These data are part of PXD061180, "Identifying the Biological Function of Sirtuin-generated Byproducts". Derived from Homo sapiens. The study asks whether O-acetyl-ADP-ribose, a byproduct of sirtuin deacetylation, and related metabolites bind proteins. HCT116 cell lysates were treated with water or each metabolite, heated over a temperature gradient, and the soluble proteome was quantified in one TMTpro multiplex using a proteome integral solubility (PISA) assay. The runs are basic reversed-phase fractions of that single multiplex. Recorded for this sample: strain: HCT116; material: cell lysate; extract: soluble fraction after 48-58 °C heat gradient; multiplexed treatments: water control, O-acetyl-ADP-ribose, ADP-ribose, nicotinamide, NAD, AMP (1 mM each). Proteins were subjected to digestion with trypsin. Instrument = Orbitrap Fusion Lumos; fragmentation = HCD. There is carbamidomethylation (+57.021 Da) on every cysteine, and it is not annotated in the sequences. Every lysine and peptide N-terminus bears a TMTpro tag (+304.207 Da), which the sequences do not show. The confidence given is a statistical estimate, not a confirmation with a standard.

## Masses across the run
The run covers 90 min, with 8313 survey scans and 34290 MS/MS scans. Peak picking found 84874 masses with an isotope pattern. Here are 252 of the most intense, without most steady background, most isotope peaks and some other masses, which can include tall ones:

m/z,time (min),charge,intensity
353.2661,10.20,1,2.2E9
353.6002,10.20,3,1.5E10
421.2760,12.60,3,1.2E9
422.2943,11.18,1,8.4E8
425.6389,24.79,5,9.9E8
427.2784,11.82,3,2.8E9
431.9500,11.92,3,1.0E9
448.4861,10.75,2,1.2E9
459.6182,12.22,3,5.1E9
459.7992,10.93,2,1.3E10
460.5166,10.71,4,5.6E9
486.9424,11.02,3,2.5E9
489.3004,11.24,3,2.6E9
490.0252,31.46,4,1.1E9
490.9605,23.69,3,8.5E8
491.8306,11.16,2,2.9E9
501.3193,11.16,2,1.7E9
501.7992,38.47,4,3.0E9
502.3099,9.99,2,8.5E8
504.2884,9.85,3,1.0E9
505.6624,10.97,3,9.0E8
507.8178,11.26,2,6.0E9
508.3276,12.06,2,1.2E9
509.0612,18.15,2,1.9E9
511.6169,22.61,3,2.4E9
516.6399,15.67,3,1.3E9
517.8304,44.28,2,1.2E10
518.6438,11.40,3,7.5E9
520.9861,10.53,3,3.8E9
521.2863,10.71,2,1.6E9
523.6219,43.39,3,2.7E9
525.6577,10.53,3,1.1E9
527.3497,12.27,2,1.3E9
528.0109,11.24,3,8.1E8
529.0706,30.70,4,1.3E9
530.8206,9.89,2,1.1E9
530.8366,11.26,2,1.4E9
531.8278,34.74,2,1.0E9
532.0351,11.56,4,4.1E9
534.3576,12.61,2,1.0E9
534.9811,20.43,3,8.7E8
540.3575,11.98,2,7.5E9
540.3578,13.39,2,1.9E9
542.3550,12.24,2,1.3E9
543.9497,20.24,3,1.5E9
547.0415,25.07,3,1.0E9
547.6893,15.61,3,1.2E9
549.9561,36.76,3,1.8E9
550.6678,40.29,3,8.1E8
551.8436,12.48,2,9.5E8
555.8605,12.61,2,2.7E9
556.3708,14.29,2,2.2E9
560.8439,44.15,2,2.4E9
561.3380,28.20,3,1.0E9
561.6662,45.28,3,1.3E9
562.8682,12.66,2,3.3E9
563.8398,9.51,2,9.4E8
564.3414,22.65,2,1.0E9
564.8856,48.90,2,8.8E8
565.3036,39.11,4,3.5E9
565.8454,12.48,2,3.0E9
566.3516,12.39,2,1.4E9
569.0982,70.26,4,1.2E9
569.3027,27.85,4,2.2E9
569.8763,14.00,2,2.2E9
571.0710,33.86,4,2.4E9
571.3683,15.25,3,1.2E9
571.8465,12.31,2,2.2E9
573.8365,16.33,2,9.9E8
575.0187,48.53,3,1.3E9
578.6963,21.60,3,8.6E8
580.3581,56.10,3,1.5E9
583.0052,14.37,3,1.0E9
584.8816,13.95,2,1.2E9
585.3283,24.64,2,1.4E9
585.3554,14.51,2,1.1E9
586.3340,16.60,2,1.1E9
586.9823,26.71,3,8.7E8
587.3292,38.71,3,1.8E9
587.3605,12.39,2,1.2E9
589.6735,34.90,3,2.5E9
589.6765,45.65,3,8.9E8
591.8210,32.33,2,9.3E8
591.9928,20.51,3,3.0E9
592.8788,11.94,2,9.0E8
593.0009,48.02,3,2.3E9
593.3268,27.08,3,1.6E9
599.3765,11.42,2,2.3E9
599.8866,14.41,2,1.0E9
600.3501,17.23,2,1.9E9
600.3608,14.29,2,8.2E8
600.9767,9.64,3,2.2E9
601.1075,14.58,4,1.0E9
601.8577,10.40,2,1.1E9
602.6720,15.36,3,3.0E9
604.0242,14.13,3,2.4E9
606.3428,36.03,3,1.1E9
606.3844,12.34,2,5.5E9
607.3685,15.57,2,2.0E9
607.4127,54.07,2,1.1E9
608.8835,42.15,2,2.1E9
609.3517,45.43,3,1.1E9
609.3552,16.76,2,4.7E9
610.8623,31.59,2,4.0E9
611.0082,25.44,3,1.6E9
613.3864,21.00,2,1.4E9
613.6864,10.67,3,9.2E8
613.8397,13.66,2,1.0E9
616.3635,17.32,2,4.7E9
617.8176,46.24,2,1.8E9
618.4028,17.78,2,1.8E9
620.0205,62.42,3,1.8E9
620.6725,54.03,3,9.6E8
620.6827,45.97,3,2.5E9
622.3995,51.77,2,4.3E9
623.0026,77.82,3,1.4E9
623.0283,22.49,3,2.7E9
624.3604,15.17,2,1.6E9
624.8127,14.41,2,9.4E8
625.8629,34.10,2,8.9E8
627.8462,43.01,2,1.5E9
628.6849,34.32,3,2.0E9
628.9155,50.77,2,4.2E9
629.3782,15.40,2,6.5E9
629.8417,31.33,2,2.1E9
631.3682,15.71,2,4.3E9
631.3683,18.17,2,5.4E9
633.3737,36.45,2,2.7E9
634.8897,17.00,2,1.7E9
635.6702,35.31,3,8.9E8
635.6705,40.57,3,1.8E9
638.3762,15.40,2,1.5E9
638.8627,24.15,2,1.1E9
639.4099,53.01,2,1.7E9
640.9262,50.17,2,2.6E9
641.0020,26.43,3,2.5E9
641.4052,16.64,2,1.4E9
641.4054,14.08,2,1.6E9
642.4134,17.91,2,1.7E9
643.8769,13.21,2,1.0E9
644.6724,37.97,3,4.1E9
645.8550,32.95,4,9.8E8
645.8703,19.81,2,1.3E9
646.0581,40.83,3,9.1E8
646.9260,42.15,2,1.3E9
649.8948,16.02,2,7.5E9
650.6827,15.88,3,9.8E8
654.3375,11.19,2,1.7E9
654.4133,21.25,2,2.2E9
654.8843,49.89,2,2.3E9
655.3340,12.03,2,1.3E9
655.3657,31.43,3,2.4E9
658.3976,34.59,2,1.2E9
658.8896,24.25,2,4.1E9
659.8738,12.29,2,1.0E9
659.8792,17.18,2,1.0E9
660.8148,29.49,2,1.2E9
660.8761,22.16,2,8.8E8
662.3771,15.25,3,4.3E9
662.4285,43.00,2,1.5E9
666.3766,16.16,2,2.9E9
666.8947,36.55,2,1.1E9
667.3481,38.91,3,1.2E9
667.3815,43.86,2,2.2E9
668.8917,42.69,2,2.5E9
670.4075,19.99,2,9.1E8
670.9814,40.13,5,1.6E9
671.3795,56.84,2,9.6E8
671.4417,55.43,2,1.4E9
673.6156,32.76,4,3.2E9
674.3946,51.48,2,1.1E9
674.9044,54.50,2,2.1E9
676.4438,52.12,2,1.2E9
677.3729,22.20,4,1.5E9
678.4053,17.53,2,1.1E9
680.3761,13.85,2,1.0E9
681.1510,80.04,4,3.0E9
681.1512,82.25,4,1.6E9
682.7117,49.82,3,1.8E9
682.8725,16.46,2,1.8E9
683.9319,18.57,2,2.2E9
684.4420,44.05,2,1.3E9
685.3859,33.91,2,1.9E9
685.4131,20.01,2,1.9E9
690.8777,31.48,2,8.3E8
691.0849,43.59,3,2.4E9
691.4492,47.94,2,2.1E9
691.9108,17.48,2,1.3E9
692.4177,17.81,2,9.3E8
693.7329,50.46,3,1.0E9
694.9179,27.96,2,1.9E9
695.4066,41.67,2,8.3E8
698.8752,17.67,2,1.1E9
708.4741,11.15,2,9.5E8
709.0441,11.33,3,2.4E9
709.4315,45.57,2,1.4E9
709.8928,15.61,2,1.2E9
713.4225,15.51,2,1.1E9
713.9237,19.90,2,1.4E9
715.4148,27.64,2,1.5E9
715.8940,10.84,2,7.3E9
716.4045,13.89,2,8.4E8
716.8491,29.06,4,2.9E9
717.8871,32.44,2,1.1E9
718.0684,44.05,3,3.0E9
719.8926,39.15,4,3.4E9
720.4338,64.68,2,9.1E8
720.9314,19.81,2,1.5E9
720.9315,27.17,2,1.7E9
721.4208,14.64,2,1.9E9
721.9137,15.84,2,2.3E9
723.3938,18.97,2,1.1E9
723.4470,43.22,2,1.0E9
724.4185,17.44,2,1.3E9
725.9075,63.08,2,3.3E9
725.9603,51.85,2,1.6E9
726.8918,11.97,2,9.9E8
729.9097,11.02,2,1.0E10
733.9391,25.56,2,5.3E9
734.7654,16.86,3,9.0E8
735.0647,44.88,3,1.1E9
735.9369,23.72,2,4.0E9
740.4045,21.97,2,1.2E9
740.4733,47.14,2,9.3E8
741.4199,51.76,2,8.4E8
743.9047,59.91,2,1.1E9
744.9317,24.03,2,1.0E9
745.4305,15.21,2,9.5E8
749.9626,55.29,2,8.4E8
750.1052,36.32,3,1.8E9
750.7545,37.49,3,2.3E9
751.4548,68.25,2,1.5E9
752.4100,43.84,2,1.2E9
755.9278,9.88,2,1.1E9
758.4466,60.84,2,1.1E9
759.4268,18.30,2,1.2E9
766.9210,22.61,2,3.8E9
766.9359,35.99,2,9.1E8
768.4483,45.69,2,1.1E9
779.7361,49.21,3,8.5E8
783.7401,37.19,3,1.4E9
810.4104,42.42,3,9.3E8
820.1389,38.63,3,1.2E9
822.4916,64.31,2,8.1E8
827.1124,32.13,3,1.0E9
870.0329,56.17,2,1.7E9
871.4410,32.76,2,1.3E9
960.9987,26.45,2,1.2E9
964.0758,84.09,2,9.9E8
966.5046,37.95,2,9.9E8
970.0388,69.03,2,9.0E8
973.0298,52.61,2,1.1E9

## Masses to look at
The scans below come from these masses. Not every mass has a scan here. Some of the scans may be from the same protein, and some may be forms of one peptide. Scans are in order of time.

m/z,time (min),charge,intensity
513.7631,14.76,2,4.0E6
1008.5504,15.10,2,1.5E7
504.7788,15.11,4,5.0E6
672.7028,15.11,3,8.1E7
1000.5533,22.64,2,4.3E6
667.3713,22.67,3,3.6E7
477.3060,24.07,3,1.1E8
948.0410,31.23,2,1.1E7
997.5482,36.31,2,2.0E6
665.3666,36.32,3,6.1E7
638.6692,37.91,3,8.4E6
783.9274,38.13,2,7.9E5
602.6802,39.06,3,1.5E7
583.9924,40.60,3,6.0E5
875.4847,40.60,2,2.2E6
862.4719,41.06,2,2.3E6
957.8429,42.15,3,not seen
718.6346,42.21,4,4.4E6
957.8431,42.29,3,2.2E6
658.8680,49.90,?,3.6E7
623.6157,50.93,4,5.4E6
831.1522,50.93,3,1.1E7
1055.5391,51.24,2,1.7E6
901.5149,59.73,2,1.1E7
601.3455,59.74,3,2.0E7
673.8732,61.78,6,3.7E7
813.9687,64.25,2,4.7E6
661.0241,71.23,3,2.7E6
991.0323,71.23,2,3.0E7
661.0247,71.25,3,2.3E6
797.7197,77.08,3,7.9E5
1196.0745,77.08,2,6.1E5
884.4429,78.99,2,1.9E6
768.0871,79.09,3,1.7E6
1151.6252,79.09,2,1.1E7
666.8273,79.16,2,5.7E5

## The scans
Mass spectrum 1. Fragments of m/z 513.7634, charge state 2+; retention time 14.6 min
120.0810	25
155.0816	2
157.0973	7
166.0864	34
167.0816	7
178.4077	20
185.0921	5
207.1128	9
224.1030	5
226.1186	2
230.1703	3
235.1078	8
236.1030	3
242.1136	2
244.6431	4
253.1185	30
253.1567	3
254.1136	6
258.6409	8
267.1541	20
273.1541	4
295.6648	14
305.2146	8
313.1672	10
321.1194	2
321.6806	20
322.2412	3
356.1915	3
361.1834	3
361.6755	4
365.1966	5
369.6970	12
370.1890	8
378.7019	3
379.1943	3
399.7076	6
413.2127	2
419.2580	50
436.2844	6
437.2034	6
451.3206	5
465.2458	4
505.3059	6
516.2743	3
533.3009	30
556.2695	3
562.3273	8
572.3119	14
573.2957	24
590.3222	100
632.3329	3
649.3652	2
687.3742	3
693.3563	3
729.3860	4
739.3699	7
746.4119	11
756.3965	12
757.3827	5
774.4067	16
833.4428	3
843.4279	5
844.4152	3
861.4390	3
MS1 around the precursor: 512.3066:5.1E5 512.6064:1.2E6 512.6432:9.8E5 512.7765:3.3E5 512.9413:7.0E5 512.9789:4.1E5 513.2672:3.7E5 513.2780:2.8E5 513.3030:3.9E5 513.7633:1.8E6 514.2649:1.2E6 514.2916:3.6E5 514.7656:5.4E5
Assignments: y1 +F at 166.0864 | y2 +S at 253.1185 | y4 +PS at 437.2034 | b1 +N at 419.2580 | b2 +N at 533.3009 | b3 +G at 590.3222 | b4 +P at 687.3742 | b5 +S at 774.4067 | b6 +S at 861.4390 | y2-H2O at 235.1078 | b2-NH3 at 516.2743 | b3-H2O at 572.3119 | b3-NH3 at 573.2957 | b5-H2O at 756.3965 | b5-NH3 at 757.3827 | b6-H2O at 843.4279 | b6-NH3 at 844.4152 | a2 at 505.3059 | a3 at 562.3273 | a5 at 746.4119 | a6 at 833.4428 | int. GP at 155.0816 | int. PS-CO at 157.0973 | int. PS-H2O at 167.0816 | int. PS at 185.0921 | int. GPS-H2O at 224.1030 | int. GPS at 242.1136 | imm(F) at 120.0810 | cleaved tag at 305.2146
Candidates, best first:
#1 NNGPSSF [secure, 99%]

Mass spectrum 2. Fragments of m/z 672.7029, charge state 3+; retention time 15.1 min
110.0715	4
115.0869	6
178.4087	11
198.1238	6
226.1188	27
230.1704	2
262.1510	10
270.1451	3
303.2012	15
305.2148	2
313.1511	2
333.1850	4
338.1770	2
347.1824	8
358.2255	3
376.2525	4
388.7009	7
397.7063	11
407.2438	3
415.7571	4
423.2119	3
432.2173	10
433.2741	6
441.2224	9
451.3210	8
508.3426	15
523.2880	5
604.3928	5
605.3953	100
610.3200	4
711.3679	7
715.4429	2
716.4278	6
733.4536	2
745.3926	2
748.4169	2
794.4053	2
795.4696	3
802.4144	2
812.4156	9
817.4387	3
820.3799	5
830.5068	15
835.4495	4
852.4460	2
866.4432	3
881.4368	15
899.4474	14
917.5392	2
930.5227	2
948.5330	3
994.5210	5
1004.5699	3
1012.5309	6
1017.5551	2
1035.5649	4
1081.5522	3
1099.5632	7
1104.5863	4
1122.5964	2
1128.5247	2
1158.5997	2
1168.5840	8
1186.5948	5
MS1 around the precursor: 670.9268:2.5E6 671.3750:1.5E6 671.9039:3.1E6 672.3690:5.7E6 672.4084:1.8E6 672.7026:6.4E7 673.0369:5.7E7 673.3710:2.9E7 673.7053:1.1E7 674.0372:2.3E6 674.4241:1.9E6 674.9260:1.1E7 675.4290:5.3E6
Assignments: y1 +K at 451.3210 | y2 +G at 508.3426 | y3 +P at 605.3953 | y3^2+ at 303.2012 | y4 +Q at 733.4536 | y5 +P at 830.5068 | y5^2+ at 415.7571 | y6 +S at 917.5392 | y7 +S at 1004.5699 | b1 +A at 376.2525 | b2 +M[+15.9949] at 523.2880 | b3 +S at 610.3200 | b4 +T at 711.3679 | b5 +T at 812.4156 | b6 +S at 899.4474 | b7 +I at 1012.5309 | b8 +S at 1099.5632 | b9 +S at 1186.5948 | y4-H2O at 715.4429 | y4-NH3 at 716.4278 | y5-NH3^2+ at 407.2438 | b5-CH4SO at 748.4169 | b5-H2O at 794.4053 | b6-CH4SO at 835.4495 | b6-H2O at 881.4368 | b7-CH4SO at 948.5330 | b7-H2O at 994.5210 | b8-CH4SO at 1035.5649 | b8-H2O at 1081.5522 | b9-CH4SO at 1122.5964 | b9-H2O at 1168.5840 | a9 at 1158.5997 | int. PQ-CO at 198.1238 | int. PQ at 226.1188 | int. SPQ at 313.1511 | cleaved tag at 305.2148
Candidates, best first:
#1 AM[+15.9949]STTSISSPQPGK [secure, 99%]

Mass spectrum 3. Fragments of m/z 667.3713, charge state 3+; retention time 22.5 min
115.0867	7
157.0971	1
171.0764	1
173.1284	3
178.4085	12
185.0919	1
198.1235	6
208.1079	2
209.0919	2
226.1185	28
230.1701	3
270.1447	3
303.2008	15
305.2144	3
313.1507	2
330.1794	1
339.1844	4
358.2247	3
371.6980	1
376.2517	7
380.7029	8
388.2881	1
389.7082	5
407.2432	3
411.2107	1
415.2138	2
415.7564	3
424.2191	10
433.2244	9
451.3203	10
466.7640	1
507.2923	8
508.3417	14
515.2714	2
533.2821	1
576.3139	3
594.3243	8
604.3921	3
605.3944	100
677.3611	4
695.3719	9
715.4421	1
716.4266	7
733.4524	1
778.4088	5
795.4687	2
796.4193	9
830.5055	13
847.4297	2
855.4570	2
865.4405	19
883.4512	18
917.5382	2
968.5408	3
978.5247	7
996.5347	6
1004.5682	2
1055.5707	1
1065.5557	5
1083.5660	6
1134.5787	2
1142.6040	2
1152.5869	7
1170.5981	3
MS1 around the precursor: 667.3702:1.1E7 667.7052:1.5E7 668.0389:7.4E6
Against scan 2, the neutral mass is about 15.99 Da lighter. Shared peaks include that scan's y2, y3, y3^2+, y4, y5, y5^2+, y6 and y7. Shifted by that mass: that scan's b2 to 507.2923, b3 to 594.3243, b4 to 695.3719, b5 to 796.4193, b6 to 883.4512.
Assignments: y1 +K at 451.3203 | y2 +G at 508.3417 | y3 +P at 605.3944 | y3^2+ at 303.2008 | y4 +Q at 733.4524 | y5 +P at 830.5055 | y5^2+ at 415.7564 | y6 +S at 917.5382 | y7 +S at 1004.5682 | b1 +A at 376.2517 | b2 +M at 507.2923 | b3 +S at 594.3243 | b4 +T at 695.3719 | b5 +T at 796.4193 | b6 +S at 883.4512 | b7 +I at 996.5347 | b8 +S at 1083.5660 | b9 +S at 1170.5981 | y4-H2O at 715.4421 | y4-NH3 at 716.4266 | y5-NH3^2+ at 407.2432 | b3-H2O at 576.3139 | b4-H2O at 677.3611 | b5-H2O at 778.4088 | b6-H2O at 865.4405 | b7-H2O at 978.5247 | b8-H2O at 1065.5557 | b9-H2O at 1152.5869 | a6 at 855.4570 | a7 at 968.5408 | a8 at 1055.5707 | a9 at 1142.6040 | int. SP-CO at 157.0971 | int. SP at 185.0919 | int. PQ-CO at 198.1235 | int. PQ at 226.1185 | int. SPQ at 313.1507 | cleaved tag at 305.2144
Candidates, best first:
#1 AMSTTSISSPQPGK [secure, 99%]

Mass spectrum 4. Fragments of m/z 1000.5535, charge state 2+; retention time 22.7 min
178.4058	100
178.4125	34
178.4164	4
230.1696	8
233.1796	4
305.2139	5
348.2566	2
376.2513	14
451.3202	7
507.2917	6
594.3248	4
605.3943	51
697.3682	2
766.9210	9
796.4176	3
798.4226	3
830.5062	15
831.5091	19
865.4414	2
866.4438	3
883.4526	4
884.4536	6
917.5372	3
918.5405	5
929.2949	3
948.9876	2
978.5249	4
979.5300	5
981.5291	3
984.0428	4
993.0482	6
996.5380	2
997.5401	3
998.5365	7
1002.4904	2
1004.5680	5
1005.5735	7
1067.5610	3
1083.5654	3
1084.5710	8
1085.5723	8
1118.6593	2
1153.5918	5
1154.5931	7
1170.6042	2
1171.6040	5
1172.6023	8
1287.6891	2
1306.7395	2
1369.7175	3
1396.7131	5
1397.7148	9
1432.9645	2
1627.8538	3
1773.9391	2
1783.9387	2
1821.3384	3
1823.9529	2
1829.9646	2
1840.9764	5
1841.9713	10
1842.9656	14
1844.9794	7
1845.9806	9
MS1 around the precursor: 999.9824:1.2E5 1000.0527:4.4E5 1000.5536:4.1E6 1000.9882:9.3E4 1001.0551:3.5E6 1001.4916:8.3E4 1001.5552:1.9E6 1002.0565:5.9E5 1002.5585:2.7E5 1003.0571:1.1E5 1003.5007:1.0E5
The same neutral mass as scan 3, in a different charge state and at about the same time. Shared peaks include that scan's b7, b8, b9, y1, y3, y5, y6 and y7.
Assignments: y1 +K at 451.3202 | y3 +PG at 605.3943 | y5 +PQ at 830.5062 | y6 +S at 917.5372 | y7 +S at 1004.5680 | b1 +A at 376.2513 | b2 +M at 507.2917 | b3 +S at 594.3248 | b5 +TT at 796.4176 | b6 +S at 883.4526 | b7 +I at 996.5380 | b8 +S at 1083.5654 | b9 +S at 1170.6042 | b6-H2O at 865.4414 | b7-H2O at 978.5249 | a1 at 348.2566 | cleaved tag at 305.2139
Candidates, best first:
#1 AMSTTSISSPQPGK [secure, 99%]

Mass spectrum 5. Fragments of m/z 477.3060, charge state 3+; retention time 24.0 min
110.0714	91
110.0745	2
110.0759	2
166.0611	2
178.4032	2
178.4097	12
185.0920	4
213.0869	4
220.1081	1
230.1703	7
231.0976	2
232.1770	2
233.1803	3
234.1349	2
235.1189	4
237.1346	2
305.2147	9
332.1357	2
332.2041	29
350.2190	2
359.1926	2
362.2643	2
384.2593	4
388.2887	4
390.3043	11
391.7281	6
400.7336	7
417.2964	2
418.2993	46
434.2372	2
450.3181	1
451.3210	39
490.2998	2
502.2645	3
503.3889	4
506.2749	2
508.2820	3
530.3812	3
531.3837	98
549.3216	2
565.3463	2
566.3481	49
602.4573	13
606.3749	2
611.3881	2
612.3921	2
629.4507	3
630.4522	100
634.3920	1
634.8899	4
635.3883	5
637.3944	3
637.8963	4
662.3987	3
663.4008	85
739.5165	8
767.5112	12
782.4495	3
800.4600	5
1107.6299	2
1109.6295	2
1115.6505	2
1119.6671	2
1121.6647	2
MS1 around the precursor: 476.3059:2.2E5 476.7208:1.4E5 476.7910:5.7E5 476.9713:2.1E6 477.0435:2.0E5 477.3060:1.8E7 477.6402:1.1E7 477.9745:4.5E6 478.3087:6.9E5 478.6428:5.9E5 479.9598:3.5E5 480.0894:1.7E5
Assignments: y1 +K at 451.3210 | y2 +D at 566.3481 | y3 +P at 663.4008 | y3^2+ at 332.2041 | y4 +H at 800.4600 | y4^2+ at 400.7336 | b1 +I at 418.2993 | b2 +L at 531.3837 | b3 +V at 630.4522 | b4 +H at 767.5112 | b4^2+ at 384.2593 | b6^2+ +PD at 490.2998 | y2-NH3 at 549.3216 | y4-H2O at 782.4495 | y4-H2O^2+ at 391.7281 | a1 at 390.3043 | a2 at 503.3889 | a3 at 602.4573 | a4 at 739.5165 | int. PD-CO at 185.0920 | int. PD at 213.0869 | int. HP at 235.1189 | int. VH at 237.1346 | int. LVH at 350.2190 | imm(H) at 110.0714 | cleaved tag at 305.2147
Candidates, best first:
#1 ILVHPDK [secure, 99%]

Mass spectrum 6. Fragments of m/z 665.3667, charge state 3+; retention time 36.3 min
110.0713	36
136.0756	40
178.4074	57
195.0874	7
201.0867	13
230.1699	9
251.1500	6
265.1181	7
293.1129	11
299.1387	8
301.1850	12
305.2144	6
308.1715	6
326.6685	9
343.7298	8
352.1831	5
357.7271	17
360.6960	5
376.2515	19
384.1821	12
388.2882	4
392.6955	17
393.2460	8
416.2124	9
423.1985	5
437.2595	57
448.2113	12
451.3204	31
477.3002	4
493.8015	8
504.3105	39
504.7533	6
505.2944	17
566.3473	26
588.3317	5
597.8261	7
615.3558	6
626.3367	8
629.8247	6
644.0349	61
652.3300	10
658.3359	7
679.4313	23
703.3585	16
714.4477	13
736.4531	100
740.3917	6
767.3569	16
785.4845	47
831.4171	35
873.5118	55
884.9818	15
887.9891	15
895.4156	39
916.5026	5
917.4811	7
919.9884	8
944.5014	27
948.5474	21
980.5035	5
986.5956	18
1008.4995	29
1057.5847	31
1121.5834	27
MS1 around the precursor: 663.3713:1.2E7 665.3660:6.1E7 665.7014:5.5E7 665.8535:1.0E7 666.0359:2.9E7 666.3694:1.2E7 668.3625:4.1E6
Assignments: y1 +K at 451.3204 | y2 +D at 566.3473 | y3 +L at 679.4313 | y4 +G at 736.4531 | y5 +H at 873.5118 | y5^2+ at 437.2595 | y6 +L at 986.5956 | y6^2+ at 493.8015 | b1 +A at 376.2515 | b2 +E at 505.2944 | b3 +M[+15.9949] at 652.3300 | b4 +D at 767.3569 | b5 +Q at 895.4156 | b6 +I at 1008.4995 | b7 +L at 1121.5834 | b8^2+ +H at 629.8247 | b9^2+ +G at 658.3359 | b3-CH4SO at 588.3317 | b4-CH4SO at 703.3585 | b5-CH4SO at 831.4171 | b6-CH4SO at 944.5014 | b7-CH4SO at 1057.5847 | a2 at 477.3002 | a6 at 980.5035 | p-CH4SO^3+ at 644.0349 | int. HG at 195.0874 | int. LH at 251.1500 | int. LHG at 308.1715 | int. HGLD at 423.1985 | imm(H) at 110.0713 | cleaved tag at 305.2144
Candidates, best first:
#1 AEM[+15.9949]DQILHGLDK [secure, 99%]

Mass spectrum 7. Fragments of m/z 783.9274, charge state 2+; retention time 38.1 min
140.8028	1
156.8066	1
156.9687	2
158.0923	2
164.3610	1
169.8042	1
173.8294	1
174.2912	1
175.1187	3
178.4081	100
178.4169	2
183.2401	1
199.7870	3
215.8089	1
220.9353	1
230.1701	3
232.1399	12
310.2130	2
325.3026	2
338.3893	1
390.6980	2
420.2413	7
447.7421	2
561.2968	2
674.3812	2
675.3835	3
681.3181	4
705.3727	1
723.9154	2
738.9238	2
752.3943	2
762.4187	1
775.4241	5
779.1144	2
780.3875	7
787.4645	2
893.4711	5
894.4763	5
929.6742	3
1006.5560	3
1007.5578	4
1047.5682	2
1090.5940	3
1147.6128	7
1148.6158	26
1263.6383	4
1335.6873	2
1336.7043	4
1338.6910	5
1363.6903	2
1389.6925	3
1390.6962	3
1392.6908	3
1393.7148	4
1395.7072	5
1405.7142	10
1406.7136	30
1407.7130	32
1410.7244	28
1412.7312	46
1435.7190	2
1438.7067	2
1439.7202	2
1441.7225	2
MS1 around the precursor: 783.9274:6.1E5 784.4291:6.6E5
Assignments: y1 +R at 175.1187 | y2 +G at 232.1399 | y5 +TVE at 561.2968 | y6 +L at 674.3812 | y7 +I at 787.4645 | y10 +TCV at 1147.6128 | b1 +D at 420.2413 | b3 +TC at 681.3181 | b4 +V at 780.3875 | b5 +I at 893.4711 | b6 +L at 1006.5560 | y1-NH3 at 158.0923 | a4 at 752.3943 | b5 13C at 894.4763
Candidates, best first:
#1 DTCVILTVEGR [probable, 90%]

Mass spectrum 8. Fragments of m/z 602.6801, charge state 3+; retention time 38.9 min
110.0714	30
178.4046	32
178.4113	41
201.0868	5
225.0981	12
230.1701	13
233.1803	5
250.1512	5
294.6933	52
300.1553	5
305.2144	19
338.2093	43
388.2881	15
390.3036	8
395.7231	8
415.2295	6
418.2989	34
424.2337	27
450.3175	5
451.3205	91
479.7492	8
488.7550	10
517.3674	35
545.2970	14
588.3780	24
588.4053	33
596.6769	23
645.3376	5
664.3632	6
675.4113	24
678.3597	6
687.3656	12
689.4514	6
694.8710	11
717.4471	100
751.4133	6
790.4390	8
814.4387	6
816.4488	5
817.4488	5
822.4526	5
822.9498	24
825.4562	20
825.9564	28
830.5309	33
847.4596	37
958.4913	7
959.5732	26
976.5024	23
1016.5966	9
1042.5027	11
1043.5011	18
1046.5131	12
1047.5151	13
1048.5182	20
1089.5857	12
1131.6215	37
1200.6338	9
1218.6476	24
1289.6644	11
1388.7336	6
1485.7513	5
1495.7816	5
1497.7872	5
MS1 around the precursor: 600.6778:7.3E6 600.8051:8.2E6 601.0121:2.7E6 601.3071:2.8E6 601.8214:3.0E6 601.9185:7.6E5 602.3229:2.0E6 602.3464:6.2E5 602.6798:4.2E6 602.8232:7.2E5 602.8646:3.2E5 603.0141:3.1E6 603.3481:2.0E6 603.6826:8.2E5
Assignments: y1 +K at 451.3205 | y2 +H at 588.3780 | y2^2+ at 294.6933 | y3 +S at 675.4113 | y3^2+ at 338.2093 | y4 +D at 790.4390 | y4^2+ at 395.7231 | y5 +G at 847.4596 | y5^2+ at 424.2337 | y6 +E at 976.5024 | y6^2+ at 488.7550 | y7 +L at 1089.5857 | y7^2+ at 545.2970 | y9 +AE at 1289.6644 | y9^2+ at 645.3376 | y10 +V at 1388.7336 | y10^2+ at 694.8710 | b1 +L at 418.2989 | b2 +V at 517.3674 | b3 +A at 588.4053 | b4 +E at 717.4471 | b5 +L at 830.5309 | b6 +E at 959.5732 | b7 +G at 1016.5966 | b8 +D at 1131.6215 | b9 +S at 1218.6476 | b10^2+ +H at 678.3597 | y5-H2O^2+ at 415.2295 | y6-H2O at 958.4913 | y6-H2O^2+ at 479.7492 | b9-H2O at 1200.6338 | a1 at 390.3036 | a4 at 689.4514 | p-H2O^3+ at 596.6769 | int. AE at 201.0868 | int. SH at 225.0981 | int. VAE at 300.1553 | imm(H) at 110.0714 | cleaved tag at 305.2144
Candidates, best first:
#1 LVAELEGDSHK [secure, 99%]

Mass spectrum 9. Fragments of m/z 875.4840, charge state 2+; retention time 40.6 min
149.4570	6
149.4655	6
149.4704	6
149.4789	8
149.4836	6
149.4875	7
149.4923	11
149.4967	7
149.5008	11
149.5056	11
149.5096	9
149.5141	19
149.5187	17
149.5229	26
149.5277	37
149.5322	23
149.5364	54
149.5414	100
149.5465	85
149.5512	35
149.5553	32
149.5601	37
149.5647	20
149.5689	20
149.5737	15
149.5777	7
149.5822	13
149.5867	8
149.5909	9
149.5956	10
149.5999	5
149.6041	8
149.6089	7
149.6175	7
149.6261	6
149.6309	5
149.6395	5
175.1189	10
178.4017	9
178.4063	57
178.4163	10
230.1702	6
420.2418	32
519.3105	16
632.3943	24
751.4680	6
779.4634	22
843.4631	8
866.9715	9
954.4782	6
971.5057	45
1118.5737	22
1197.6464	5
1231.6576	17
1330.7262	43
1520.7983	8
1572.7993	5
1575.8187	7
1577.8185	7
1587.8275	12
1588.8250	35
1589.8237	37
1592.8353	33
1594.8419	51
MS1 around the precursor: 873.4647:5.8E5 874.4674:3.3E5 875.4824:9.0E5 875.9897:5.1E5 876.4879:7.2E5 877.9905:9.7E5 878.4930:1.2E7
Assignments: y1 +R at 175.1189 | y8 at 971.5057 | y9 +F at 1118.5737 | y10 +L at 1231.6576 | y11 +V at 1330.7262 | b1 +D at 420.2418 | b2 +V at 519.3105 | b3 +L at 632.3943 | b4 +F at 779.4634 | b8 at 1197.6464 | y8-NH3 at 954.4782 | a4 at 751.4680 | p-NH3^2+ at 866.9715
Candidates, best first:
#1 DVLFPGYTHLQR [secure, 99%]

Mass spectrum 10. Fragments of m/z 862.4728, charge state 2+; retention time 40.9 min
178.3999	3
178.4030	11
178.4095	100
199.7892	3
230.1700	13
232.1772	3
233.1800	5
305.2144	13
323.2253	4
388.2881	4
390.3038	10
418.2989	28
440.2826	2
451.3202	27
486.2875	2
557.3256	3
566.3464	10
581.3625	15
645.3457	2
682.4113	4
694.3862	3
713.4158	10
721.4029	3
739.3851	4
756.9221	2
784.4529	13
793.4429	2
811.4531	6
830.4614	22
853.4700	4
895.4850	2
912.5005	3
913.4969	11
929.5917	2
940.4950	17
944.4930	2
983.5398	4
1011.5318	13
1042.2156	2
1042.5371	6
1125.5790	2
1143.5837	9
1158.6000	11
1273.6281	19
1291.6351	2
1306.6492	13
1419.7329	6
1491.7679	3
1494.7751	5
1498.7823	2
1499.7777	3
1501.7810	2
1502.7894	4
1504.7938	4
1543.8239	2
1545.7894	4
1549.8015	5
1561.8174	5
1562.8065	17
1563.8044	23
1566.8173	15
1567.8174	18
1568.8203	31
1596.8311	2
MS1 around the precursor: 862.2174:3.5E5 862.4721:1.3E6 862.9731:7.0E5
Assignments: y1 +K at 451.3202 | y2 +D at 566.3464 | y3 +F at 713.4158 | y4 +A at 784.4529 | y5 +E at 913.4969 | y6 +E at 1042.5371 | y7 +T at 1143.5837 | y8 +Y at 1306.6492 | b1 +L at 418.2989 | b2 +Y at 581.3625 | b3 +T at 682.4113 | b4 +E at 811.4531 | b5 +E at 940.4950 | b6 +A at 1011.5318 | b7 +F at 1158.6000 | b8 +D at 1273.6281 | y5-H2O at 895.4850 | y7-H2O at 1125.5790 | b4-H2O at 793.4429 | a1 at 390.3038 | a5 at 912.5005 | a6 at 983.5398 | p-H2O^2+ at 853.4700 | cleaved tag at 305.2144
Candidates, best first:
#1 LYTEEAFDK [secure, 99%]

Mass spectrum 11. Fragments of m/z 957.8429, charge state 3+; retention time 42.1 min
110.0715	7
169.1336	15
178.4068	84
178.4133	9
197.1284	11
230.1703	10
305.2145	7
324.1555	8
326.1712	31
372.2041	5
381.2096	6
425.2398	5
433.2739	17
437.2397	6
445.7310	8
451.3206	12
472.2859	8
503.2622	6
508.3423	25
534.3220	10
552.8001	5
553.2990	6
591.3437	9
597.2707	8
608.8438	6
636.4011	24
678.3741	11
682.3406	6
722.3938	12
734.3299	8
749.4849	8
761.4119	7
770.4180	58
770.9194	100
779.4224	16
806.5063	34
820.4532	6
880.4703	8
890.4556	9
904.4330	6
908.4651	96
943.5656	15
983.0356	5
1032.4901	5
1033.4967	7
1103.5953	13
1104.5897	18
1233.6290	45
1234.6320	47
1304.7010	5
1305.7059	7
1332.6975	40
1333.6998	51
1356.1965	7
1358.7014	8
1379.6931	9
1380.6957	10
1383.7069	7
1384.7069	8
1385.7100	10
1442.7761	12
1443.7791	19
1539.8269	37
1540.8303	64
Assignments: y1 +K at 451.3206 | y2 +G at 508.3423 | y3 +Q at 636.4011 | y4 +I at 749.4849 | y5 +G at 806.5063 | y6 +H at 943.5656 | y6^2+ at 472.2859 | y7 +C at 1103.5953 | y8^2+ +L at 608.8438 | y10 +PE at 1442.7761 | y11 +P at 1539.8269 | y11^2+ at 770.4180 | b1 +Q at 433.2739 | b2 +T at 534.3220 | b3 +G at 591.3437 | b4 +S at 678.3741 | b5 +T at 779.4224 | b6 +E at 908.4651 | b8 +PV at 1104.5897 | b9 +E at 1233.6290 | b10 +V at 1332.6975 | b5-H2O at 761.4119 | b6-H2O at 890.4556 | a6 at 880.4703 | a10 at 1304.7010 | int. PV-CO at 169.1336 | int. PV at 197.1284 | int. PPE at 324.1555 | int. EPV at 326.1712 | int. PVEV at 425.2398 | int. PPEL at 437.2397 | int. PPELC at 597.2707 | int. PPELCH at 734.3299 | imm(H) at 110.0715 | cleaved tag at 305.2145 | y11^2+ 13C at 770.9194 | b9 13C at 1234.6320 | a10 13C at 1305.7059 | b10 13C at 1333.6998 | y10 13C at 1443.7791 | y11 13C at 1540.8303
Candidates, best first:
#1 QTGSTEPVEVPPELCHGIQGK [secure, 99%]

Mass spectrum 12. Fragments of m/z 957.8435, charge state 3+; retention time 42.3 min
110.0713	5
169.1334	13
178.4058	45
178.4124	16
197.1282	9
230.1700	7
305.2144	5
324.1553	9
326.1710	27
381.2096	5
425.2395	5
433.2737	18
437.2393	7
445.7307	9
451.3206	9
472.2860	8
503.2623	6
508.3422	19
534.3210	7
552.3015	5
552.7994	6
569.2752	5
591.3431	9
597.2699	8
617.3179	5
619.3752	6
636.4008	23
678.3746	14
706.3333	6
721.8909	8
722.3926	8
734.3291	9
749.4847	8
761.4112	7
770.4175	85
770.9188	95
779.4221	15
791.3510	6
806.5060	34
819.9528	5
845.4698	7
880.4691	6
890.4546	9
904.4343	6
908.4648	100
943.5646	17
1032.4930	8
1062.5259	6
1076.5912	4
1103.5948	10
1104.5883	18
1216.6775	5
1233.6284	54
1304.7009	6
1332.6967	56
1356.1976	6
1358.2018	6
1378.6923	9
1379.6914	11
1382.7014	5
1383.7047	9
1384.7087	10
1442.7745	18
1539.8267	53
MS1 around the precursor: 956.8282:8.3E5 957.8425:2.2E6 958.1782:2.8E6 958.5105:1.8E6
Same precursor as scan 11 and at about the same time. Shared peaks include that scan's y4, y5, y6, y6^2+, y7, y10, y11 and y11^2+.
Assignments: y1 +K at 451.3206 | y2 +G at 508.3422 | y3 +Q at 636.4008 | y4 +I at 749.4847 | y5 +G at 806.5060 | y6 +H at 943.5646 | y6^2+ at 472.2860 | y7 +C at 1103.5948 | y7^2+ at 552.3015 | y8 +L at 1216.6775 | y10 +PE at 1442.7745 | y10^2+ at 721.8909 | y11 +P at 1539.8267 | y11^2+ at 770.4175 | y12^2+ +V at 819.9528 | b1 +Q at 433.2737 | b2 +T at 534.3210 | b3 +G at 591.3431 | b4 +S at 678.3746 | b5 +T at 779.4221 | b6 +E at 908.4648 | b8 +PV at 1104.5883 | b9 +E at 1233.6284 | b10 +V at 1332.6967 | y3-NH3 at 619.3752 | b5-H2O at 761.4112 | b6-H2O at 890.4546 | a6 at 880.4691 | a8 at 1076.5912 | a10 at 1304.7009 | int. PV-CO at 169.1334 | int. PV at 197.1282 | int. PPE at 324.1553 | int. EPV at 326.1710 | int. PVEV at 425.2395 | int. PPEL at 437.2393 | int. PPELC at 597.2699 | int. PPELCH at 734.3291 | imm(H) at 110.0713 | cleaved tag at 305.2144 | y7^2+ 13C at 552.7994 | y10^2+ 13C at 722.3926 | y11^2+ 13C at 770.9188
Candidates, best first:
#1 QTGSTEPVEVPPELCHGIQGK [secure, 99%]

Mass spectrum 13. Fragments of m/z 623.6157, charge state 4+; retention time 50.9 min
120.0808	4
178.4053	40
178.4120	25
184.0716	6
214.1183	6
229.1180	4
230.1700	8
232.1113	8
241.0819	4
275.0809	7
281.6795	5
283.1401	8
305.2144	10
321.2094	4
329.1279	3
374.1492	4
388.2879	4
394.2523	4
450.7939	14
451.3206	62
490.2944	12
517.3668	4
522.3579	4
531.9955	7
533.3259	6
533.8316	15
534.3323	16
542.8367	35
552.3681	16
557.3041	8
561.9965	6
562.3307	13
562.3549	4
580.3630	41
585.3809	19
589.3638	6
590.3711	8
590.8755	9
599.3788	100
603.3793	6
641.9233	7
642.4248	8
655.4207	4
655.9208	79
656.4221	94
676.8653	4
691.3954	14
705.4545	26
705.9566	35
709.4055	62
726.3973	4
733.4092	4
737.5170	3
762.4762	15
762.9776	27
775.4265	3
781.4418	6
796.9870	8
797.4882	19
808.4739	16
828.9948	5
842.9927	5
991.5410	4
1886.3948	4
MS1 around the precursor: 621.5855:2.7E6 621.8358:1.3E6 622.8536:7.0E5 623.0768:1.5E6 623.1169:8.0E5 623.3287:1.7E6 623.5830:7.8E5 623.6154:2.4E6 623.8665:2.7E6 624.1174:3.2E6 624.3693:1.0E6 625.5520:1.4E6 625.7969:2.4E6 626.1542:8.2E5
Assignments: y1 +K at 451.3206 | y2 +E at 580.3630 | y3 +E at 709.4055 | y4 +V at 808.4739 | b1 +K at 737.5170 | b2^2+ +Y at 450.7939 | b4^2+ +PS at 542.8367 | b5^2+ +I at 599.3788 | b6^2+ +I at 655.9208 | b7^2+ +V at 705.4545 | b8^2+ +N at 762.4762 | y2-H2O at 562.3549 | y2-H2O^2+ at 281.6795 | y3-H2O at 691.3954 | b4-H2O^2+ at 533.8316 | b5-H2O^2+ at 590.3711 | int. VN at 214.1183 | int. VE at 229.1180 | int. NC at 275.0809 | int. VNC at 374.1492 | cleaved tag at 305.2144 | b4-H2O^2+ 13C at 534.3323 | b5-H2O^2+ 13C at 590.8755 | b6^2+ 13C at 656.4221 | b7^2+ 13C at 705.9566 | b8^2+ 13C at 762.9776
Candidates, best first:
#1 KYPSIIVNCVEEK [secure, 99%]

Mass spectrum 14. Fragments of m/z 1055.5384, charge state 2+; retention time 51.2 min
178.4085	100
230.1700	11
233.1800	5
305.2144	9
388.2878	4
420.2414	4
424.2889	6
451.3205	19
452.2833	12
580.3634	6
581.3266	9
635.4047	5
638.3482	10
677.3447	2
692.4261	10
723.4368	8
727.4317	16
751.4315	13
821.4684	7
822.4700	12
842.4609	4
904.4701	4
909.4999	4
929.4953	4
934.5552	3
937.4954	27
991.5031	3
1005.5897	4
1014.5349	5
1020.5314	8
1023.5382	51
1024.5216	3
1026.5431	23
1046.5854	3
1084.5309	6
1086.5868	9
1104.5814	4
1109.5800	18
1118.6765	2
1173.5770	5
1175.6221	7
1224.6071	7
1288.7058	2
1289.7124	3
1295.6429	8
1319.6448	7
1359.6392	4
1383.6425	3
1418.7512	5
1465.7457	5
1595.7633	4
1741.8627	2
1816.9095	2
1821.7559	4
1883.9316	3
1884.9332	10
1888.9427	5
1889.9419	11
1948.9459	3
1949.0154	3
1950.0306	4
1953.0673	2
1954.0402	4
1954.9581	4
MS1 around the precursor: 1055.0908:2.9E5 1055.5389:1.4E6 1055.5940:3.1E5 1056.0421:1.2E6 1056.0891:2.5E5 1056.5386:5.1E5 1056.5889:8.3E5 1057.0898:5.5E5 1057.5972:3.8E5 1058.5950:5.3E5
Assignments: y1 +K at 451.3205 | y2 +E at 580.3634 | y3 +F at 727.4317 | y4 +D at 842.4609 | y5 +S at 929.4953 | y6 +P at 1026.5431 | y7 +M[+15.9949] at 1173.5770 | y9 +AD at 1359.6392 | b1 +F at 452.2833 | b2 +E at 581.3266 | b3 +G at 638.3482 | b4 +I at 751.4315 | b5 +A at 822.4700 | b6 +D at 937.4954 | b7 +M[+15.9949] at 1084.5309 | b10 +PSD at 1383.6425 | y7-CH4SO at 1109.5800 | y8-CH4SO at 1224.6071 | y9-CH4SO at 1295.6429 | y11-CH4SO at 1465.7457 | b7-CH4SO at 1020.5314 | b10-CH4SO at 1319.6448 | b12-CH4SO at 1595.7633 | a1 at 424.2889 | a4 at 723.4368 | a6 at 909.4999 | p-CH4SO^2+ at 1023.5382 | cleaved tag at 305.2144
Candidates, best first:
#1 FEGIADM[+15.9949]PSDFEK [secure, 99%]

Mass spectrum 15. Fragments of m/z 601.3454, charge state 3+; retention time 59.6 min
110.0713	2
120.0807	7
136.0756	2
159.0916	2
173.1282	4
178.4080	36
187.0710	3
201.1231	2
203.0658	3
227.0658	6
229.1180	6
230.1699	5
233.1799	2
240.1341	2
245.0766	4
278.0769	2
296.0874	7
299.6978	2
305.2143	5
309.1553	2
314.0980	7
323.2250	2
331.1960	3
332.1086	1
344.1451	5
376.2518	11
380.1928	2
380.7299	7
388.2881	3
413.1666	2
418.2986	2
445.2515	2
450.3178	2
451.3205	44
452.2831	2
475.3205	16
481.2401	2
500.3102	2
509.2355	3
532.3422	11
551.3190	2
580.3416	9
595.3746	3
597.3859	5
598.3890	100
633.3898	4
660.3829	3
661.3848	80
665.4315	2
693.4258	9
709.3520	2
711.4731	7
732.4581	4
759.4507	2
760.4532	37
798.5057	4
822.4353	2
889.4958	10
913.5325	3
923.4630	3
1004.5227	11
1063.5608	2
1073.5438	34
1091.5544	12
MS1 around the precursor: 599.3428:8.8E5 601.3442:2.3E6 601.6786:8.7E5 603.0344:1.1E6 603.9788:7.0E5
Assignments: y1 +K at 451.3205 | y2 +F at 598.3890 | y2^2+ at 299.6978 | y3 +I at 711.4731 | y4 +S at 798.5057 | y5 +D at 913.5325 | b1 +A at 376.2518 | b2 +V at 475.3205 | b3 +G at 532.3422 | b4 +E at 661.3848 | b5 +V at 760.4532 | b6 +E at 889.4958 | b7 +D at 1004.5227 | b8 +S at 1091.5544 | b8-H2O at 1073.5438 | a4 at 633.3898 | a5 at 732.4581 | a8 at 1063.5608 | int. SI-CO at 173.1282 | int. GE at 187.0710 | int. SI at 201.1231 | int. DS at 203.0658 | int. ED-H2O at 227.0658 | int. EV at 229.1180 | int. ED at 245.0766 | int. EDS-H2O at 314.0980 | int. EDS at 332.1086 | int. VED at 344.1451 | imm(F) at 120.0807 | cleaved tag at 305.2143
Candidates, best first:
#1 AVGEVEDSIFK [secure, 99%]

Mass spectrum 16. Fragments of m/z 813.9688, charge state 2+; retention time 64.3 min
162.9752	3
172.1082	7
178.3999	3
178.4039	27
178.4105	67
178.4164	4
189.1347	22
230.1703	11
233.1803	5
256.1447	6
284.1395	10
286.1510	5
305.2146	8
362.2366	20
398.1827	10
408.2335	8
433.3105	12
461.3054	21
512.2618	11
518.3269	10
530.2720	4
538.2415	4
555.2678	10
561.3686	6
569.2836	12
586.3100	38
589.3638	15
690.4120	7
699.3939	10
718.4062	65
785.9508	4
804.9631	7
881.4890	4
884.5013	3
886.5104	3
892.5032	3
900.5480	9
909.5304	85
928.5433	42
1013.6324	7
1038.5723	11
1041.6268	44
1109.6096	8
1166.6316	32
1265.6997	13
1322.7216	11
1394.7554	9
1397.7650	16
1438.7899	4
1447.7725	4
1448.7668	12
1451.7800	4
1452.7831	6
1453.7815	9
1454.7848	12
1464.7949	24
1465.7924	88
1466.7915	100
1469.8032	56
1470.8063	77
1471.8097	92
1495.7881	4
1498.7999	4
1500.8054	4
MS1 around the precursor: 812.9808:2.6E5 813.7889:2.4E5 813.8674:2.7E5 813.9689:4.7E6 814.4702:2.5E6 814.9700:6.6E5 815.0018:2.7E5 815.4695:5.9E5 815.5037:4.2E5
Assignments: y1 +R[+14.0157] at 189.1347 | y4 +PWN at 586.3100 | y5 +L at 699.3939 | y7 +PL at 909.5304 | y8 +E at 1038.5723 | y9 +A at 1109.6096 | y10 +G at 1166.6316 | y11 +V at 1265.6997 | b1 +G at 362.2366 | b2 +V at 461.3054 | b3 +G at 518.3269 | b4 +A at 589.3638 | b5 +E at 718.4062 | b7 +PL at 928.5433 | b8 +L at 1041.6268 | b11 +PWN at 1438.7899 | y1-NH3 at 172.1082 | y2-NH3 at 286.1510 | y4-NH3 at 569.2836 | y7-NH3 at 892.5032 | a2 at 433.3105 | a4 at 561.3686 | a5 at 690.4120 | a7 at 900.5480 | a8 at 1013.6324 | p-H2O^2+ at 804.9631 | int. PWN at 398.1827 | cleaved tag at 305.2146
Candidates, best first:
#1 GVGAEPLLPWNR[+14.0157] [probable, 90%]

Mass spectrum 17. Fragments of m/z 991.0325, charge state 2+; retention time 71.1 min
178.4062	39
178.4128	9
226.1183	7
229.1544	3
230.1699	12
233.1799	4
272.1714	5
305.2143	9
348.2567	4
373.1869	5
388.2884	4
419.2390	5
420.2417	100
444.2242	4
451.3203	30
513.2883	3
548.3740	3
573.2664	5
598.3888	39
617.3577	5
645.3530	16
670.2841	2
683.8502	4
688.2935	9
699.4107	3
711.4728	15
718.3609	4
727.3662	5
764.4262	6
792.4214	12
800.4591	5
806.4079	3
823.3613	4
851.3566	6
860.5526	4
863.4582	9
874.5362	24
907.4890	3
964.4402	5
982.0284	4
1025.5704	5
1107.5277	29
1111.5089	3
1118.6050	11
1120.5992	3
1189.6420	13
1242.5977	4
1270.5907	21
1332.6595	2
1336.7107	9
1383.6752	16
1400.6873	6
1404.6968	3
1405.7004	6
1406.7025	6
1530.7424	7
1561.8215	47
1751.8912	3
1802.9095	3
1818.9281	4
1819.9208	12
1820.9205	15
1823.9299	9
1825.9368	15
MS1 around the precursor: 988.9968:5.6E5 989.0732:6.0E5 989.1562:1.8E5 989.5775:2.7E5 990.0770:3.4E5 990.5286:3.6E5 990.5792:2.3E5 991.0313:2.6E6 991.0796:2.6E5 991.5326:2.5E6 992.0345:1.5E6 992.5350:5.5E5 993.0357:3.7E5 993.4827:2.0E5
Assignments: y1 +K at 451.3203 | y2 +F at 598.3888 | y3 +I at 711.4728 | y4 +Y at 874.5362 | y6 +ED at 1118.6050 | y7 +A at 1189.6420 | y8 +F at 1336.7107 | y10 +PQ at 1561.8215 | b1 +D at 420.2417 | b3 +PQ at 645.3530 | b4 +F at 792.4214 | b5 +A at 863.4582 | b7 +ED at 1107.5277 | b8 +Y at 1270.5907 | b9 +I at 1383.6752 | b10 +F at 1530.7424 | a3 at 617.3577 | a4 at 764.4262 | a8 at 1242.5977 | p-H2O^2+ at 982.0284 | int. PQ at 226.1183 | int. PQF at 373.1869 | int. PQFA at 444.2242 | int. PQFAE at 573.2664 | int. PQFAED at 688.2935 | cleaved tag at 305.2143
Candidates, best first:
#1 DPQFAEDYIFK [secure, 99%]

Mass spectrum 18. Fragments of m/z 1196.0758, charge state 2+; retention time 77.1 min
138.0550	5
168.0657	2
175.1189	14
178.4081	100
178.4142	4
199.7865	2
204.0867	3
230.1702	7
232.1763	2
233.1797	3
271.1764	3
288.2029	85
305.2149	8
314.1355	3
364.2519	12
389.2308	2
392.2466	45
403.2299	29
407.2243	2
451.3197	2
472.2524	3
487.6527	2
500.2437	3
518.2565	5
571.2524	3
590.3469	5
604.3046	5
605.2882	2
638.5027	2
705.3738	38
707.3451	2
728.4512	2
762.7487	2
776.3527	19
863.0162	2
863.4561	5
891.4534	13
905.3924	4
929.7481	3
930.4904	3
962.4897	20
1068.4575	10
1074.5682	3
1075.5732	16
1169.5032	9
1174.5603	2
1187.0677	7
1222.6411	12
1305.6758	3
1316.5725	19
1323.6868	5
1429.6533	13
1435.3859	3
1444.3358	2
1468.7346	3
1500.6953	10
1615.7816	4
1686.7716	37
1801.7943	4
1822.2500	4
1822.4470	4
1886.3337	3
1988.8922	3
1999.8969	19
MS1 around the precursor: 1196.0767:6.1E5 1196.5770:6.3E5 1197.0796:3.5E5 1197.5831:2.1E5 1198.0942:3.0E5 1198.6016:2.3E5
Assignments: y1 +R at 175.1189 | y2 +I at 288.2029 | y3 +D at 403.2299 | y4 +N[+0.9840] at 518.2565 | y5 +S at 605.2882 | y7 +GN at 776.3527 | y8 +E at 905.3924 | y9 +Y at 1068.4575 | y10 +T at 1169.5032 | y11 +F at 1316.5725 | y12 +L at 1429.6533 | y13 +A at 1500.6953 | y14 +W at 1686.7716 | y15 +D at 1801.7943 | y17 +PT at 1999.8969 | b1 +S at 392.2466 | b3 +PT at 590.3469 | b4 +D at 705.3738 | b5 +W at 891.4534 | b6 +A at 962.4897 | b7 +L at 1075.5732 | b8 +F at 1222.6411 | b9 +T at 1323.6868 | b11 +YE at 1615.7816 | y2-NH3 at 271.1764 | y4-H2O at 500.2437 | b9-H2O at 1305.6758 | b10-H2O at 1468.7346 | a1 at 364.2519 | a5 at 863.4561 | p-H2O^2+ at 1187.0677 | int. PTD at 314.1355 | int. PTDWA at 571.2524 | cleaved tag at 305.2149
Candidates, best first:
#1 SPTDWALFTYEGNSN[+0.9840]DIR [probable, 95%]

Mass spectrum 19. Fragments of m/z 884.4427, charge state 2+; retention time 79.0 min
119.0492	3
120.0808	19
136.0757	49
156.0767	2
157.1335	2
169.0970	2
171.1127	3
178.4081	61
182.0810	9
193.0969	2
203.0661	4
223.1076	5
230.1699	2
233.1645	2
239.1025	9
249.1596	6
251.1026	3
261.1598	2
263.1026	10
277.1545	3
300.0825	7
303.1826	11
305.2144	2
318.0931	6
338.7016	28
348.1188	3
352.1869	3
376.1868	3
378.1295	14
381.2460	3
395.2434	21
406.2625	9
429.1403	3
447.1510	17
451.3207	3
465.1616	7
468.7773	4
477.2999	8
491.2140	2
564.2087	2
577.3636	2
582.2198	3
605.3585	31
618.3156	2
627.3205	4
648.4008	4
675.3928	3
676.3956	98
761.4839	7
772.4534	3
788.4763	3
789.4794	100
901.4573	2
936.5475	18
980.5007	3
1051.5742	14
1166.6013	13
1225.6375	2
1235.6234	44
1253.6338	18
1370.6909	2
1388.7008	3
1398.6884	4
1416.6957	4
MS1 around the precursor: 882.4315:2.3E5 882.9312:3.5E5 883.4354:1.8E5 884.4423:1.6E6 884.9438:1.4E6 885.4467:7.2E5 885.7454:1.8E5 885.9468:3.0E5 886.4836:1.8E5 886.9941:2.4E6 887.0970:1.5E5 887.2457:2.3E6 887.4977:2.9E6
Assignments: y1 +Y at 182.0810 | y2 +G at 239.1025 | y3 +L at 352.1869 | b1 +T at 406.2625 | b2 +A at 477.2999 | b3 +Q at 605.3585 | b4 +A at 676.3956 | b5 +I at 789.4794 | b6 +F at 936.5475 | b7 +D at 1051.5742 | b8 +D at 1166.6013 | b9 +S at 1253.6338 | b10 +Y at 1416.6957 | b5-NH3 at 772.4534 | b9-H2O at 1235.6234 | b10-H2O at 1398.6884 | a3 at 577.3636 | a4 at 648.4008 | a5 at 761.4839 | a9 at 1225.6375 | a10 at 1388.7008 | int. LG at 171.1127 | int. DS at 203.0661 | int. SY-CO at 223.1076 | int. IF-CO at 233.1645 | int. YL-CO at 249.1596 | int. SY at 251.1026 | int. IF at 261.1598 | int. FD at 263.1026 | int. YL at 277.1545 | int. DDS-H2O at 300.0825 | int. DDS at 318.0931 | int. IFD at 376.1868 | int. FDD at 378.1295 | int. FDDS at 465.1616 | int. IFDD at 491.2140 | imm(F) at 120.0808 | imm(Y) at 136.0757 | cleaved tag at 305.2144
Candidates, best first:
#1 TAQAIFDDSYLGY [secure, 99%]

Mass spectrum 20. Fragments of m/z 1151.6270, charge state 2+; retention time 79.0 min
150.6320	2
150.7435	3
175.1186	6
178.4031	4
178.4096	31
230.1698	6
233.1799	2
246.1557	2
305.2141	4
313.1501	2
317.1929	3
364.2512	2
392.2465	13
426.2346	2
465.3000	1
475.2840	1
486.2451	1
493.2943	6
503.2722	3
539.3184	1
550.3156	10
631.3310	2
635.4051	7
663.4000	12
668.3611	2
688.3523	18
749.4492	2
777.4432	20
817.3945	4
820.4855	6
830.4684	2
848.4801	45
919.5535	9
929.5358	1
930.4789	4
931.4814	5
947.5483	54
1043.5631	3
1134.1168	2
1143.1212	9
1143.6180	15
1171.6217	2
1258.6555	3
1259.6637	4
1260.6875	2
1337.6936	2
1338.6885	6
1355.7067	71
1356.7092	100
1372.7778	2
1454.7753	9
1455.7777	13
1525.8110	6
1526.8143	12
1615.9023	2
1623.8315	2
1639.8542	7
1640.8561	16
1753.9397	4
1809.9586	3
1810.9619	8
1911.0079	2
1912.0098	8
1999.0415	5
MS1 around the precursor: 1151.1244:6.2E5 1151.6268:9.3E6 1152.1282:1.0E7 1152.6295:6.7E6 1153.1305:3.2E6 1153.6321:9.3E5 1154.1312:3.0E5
Assignments: y1 +R at 175.1186 | y2 +A at 246.1557 | y3 +A at 317.1929 | y4 +W at 503.2722 | y5 +Q at 631.3310 | y6 +G at 688.3523 | y7 +E at 817.3945 | y8 +L at 930.4789 | y9 +I at 1043.5631 | y10 +Q at 1171.6217 | y11 +S at 1258.6555 | y12 +P at 1355.7067 | y13 +V at 1454.7753 | y14 +A at 1525.8110 | y15 +N at 1639.8542 | y17 +GL at 1809.9586 | y18 +T at 1911.0079 | b1 +S at 392.2465 | b2 +T at 493.2943 | b3 +G at 550.3156 | b4 +L at 663.4000 | b5 +N at 777.4432 | b6 +A at 848.4801 | b7 +V at 947.5483 | b11 at 1372.7778 | y4-NH3 at 486.2451 | y12-H2O at 1337.6936 | y12-NH3 at 1338.6885 | b2-H2O at 475.2840 | b6-H2O at 830.4684 | b7-H2O at 929.5358 | a1 at 364.2512 | a2 at 465.3000 | a4 at 635.4051 | a5 at 749.4492 | a6 at 820.4855 | a7 at 919.5535 | p-NH3^2+ at 1143.1212 | int. PSQ at 313.1501 | int. PSQI at 426.2346 | int. PSQIL at 539.3184 | int. PSQILE at 668.3611 | cleaved tag at 305.2141 | y8 13C at 931.4814 | p-NH3^2+ 13C at 1143.6180 | y11 13C at 1259.6637 | y12 13C at 1356.7092 | y13 13C at 1455.7777
Candidates, best first:
#1 STGLNAVPSQILEGQWAAR [secure, 99%]

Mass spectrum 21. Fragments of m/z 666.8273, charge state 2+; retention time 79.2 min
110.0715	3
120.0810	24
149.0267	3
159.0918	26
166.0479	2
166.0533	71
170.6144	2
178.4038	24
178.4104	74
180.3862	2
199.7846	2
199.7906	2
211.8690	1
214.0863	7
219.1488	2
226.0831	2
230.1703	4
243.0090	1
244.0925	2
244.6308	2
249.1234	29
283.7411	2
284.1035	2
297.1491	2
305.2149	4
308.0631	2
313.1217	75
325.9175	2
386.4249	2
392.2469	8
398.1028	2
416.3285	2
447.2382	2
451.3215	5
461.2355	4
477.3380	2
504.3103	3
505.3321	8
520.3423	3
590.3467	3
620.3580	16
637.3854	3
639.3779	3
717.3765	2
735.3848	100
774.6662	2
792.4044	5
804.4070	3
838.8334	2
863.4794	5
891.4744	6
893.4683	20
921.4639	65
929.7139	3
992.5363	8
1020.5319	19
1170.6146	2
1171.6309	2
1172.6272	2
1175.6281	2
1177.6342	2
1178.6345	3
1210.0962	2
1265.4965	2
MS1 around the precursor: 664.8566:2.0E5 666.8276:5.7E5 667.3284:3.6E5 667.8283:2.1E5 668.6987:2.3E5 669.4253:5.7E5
Assignments: y1 +M[+15.9949] at 166.0533 | y2 +F at 313.1217 | b1 +S at 392.2469 | b2 +I at 505.3321 | b3 +D at 620.3580 | b4 +D at 735.3848 | b5 +W at 921.4639 | b6 +V at 1020.5319 | y2-CH4SO at 249.1234 | b4-H2O at 717.3765 | a2 at 477.3380 | a5 at 893.4683 | a6 at 992.5363 | imm(F) at 120.0810 | imm(W) at 159.0918 | cleaved tag at 305.2149
Candidates, best first:
#1 SIDDWVFM[+15.9949] [secure, 99%]

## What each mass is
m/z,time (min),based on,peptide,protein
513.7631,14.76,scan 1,NNGPSSF,ITGAV
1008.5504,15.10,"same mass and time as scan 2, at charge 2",AM[+15.9949]STTSISSPQPGK,DBNL
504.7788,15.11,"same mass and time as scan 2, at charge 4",AM[+15.9949]STTSISSPQPGK,DBNL
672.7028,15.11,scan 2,AM[+15.9949]STTSISSPQPGK,DBNL
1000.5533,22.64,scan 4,AMSTTSISSPQPGK,DBNL
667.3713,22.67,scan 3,AMSTTSISSPQPGK,DBNL
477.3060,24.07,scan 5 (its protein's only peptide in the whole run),ILVHPDK,DNAJC8 (rests on one peptide)
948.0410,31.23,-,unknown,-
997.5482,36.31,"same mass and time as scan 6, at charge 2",AEM[+15.9949]DQILHGLDK,ASL
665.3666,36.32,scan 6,AEM[+15.9949]DQILHGLDK,ASL
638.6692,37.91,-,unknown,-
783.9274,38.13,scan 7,DTCVILTVEGR,DHX35
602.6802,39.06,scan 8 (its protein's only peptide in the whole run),LVAELEGDSHK,FKBPL (rests on one peptide)
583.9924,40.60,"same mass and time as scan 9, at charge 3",DVLFPGYTHLQR,ASL
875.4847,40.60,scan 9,DVLFPGYTHLQR,ASL
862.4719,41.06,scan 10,LYTEEAFDK,DHX35
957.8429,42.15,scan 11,QTGSTEPVEVPPELCHGIQGK,XRN2
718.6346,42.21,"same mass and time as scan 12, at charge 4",QTGSTEPVEVPPELCHGIQGK,XRN2
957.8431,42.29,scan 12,QTGSTEPVEVPPELCHGIQGK,XRN2
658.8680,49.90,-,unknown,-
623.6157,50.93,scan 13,KYPSIIVNCVEEK,XRN2
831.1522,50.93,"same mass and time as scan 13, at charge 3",KYPSIIVNCVEEK,XRN2
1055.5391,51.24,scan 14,FEGIADM[+15.9949]PSDFEK,XRN2
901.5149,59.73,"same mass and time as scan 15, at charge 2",AVGEVEDSIFK,XRN2
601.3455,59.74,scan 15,AVGEVEDSIFK,XRN2
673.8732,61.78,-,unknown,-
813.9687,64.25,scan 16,GVGAEPLLPWNR[+14.0157],XRN2
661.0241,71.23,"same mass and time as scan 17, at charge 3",DPQFAEDYIFK,XRN2
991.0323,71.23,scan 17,DPQFAEDYIFK,XRN2
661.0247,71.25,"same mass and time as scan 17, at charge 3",DPQFAEDYIFK,XRN2
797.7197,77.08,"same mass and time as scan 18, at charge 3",SPTDWALFTYEGNSN[+0.9840]DIR,DBNL
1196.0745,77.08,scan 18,SPTDWALFTYEGNSN[+0.9840]DIR,DBNL
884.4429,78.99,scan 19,TAQAIFDDSYLGY,ITGAV
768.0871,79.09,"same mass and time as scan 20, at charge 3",STGLNAVPSQILEGQWAAR,ITGAV
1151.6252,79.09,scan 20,STGLNAVPSQILEGQWAAR,ITGAV
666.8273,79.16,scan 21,SIDDWVFM[+15.9949],XRN2

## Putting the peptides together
- Scans 1, 19 and 20: 3 peptides of Integrin alpha-V (ITGAV, P06756). These scans cover residues 242-254, 410-428 and 814-820 of its 1048 residues.
- Scans 2, 3, 4 and 18: 2 peptides of Drebrin-like protein (DBNL, Q9UJU6). These scans cover residues 24-41 and 267-280 of its 430 residues.
- Scans 6 and 9: 2 peptides of Argininosuccinate lyase (ASL, P04424). These scans cover residues 58-69 and 152-163 of its 464 residues.
- Scans 7 and 10: 2 peptides of Probable ATP-dependent RNA helicase DHX35 (DHX35, Q9H5Z1). These scans cover residues 231-241 and 405-413 of its 703 residues.
- Scans 11, 12, 13, 14, 15, 16, 17 and 21: 7 peptides of 5'-3' exoribonuclease 2 (XRN2, Q9H0D6). These scans cover residues 13-25, 331-338, 395-405, 575-587, 701-721, 757-767 and 884-895 of its 950 residues.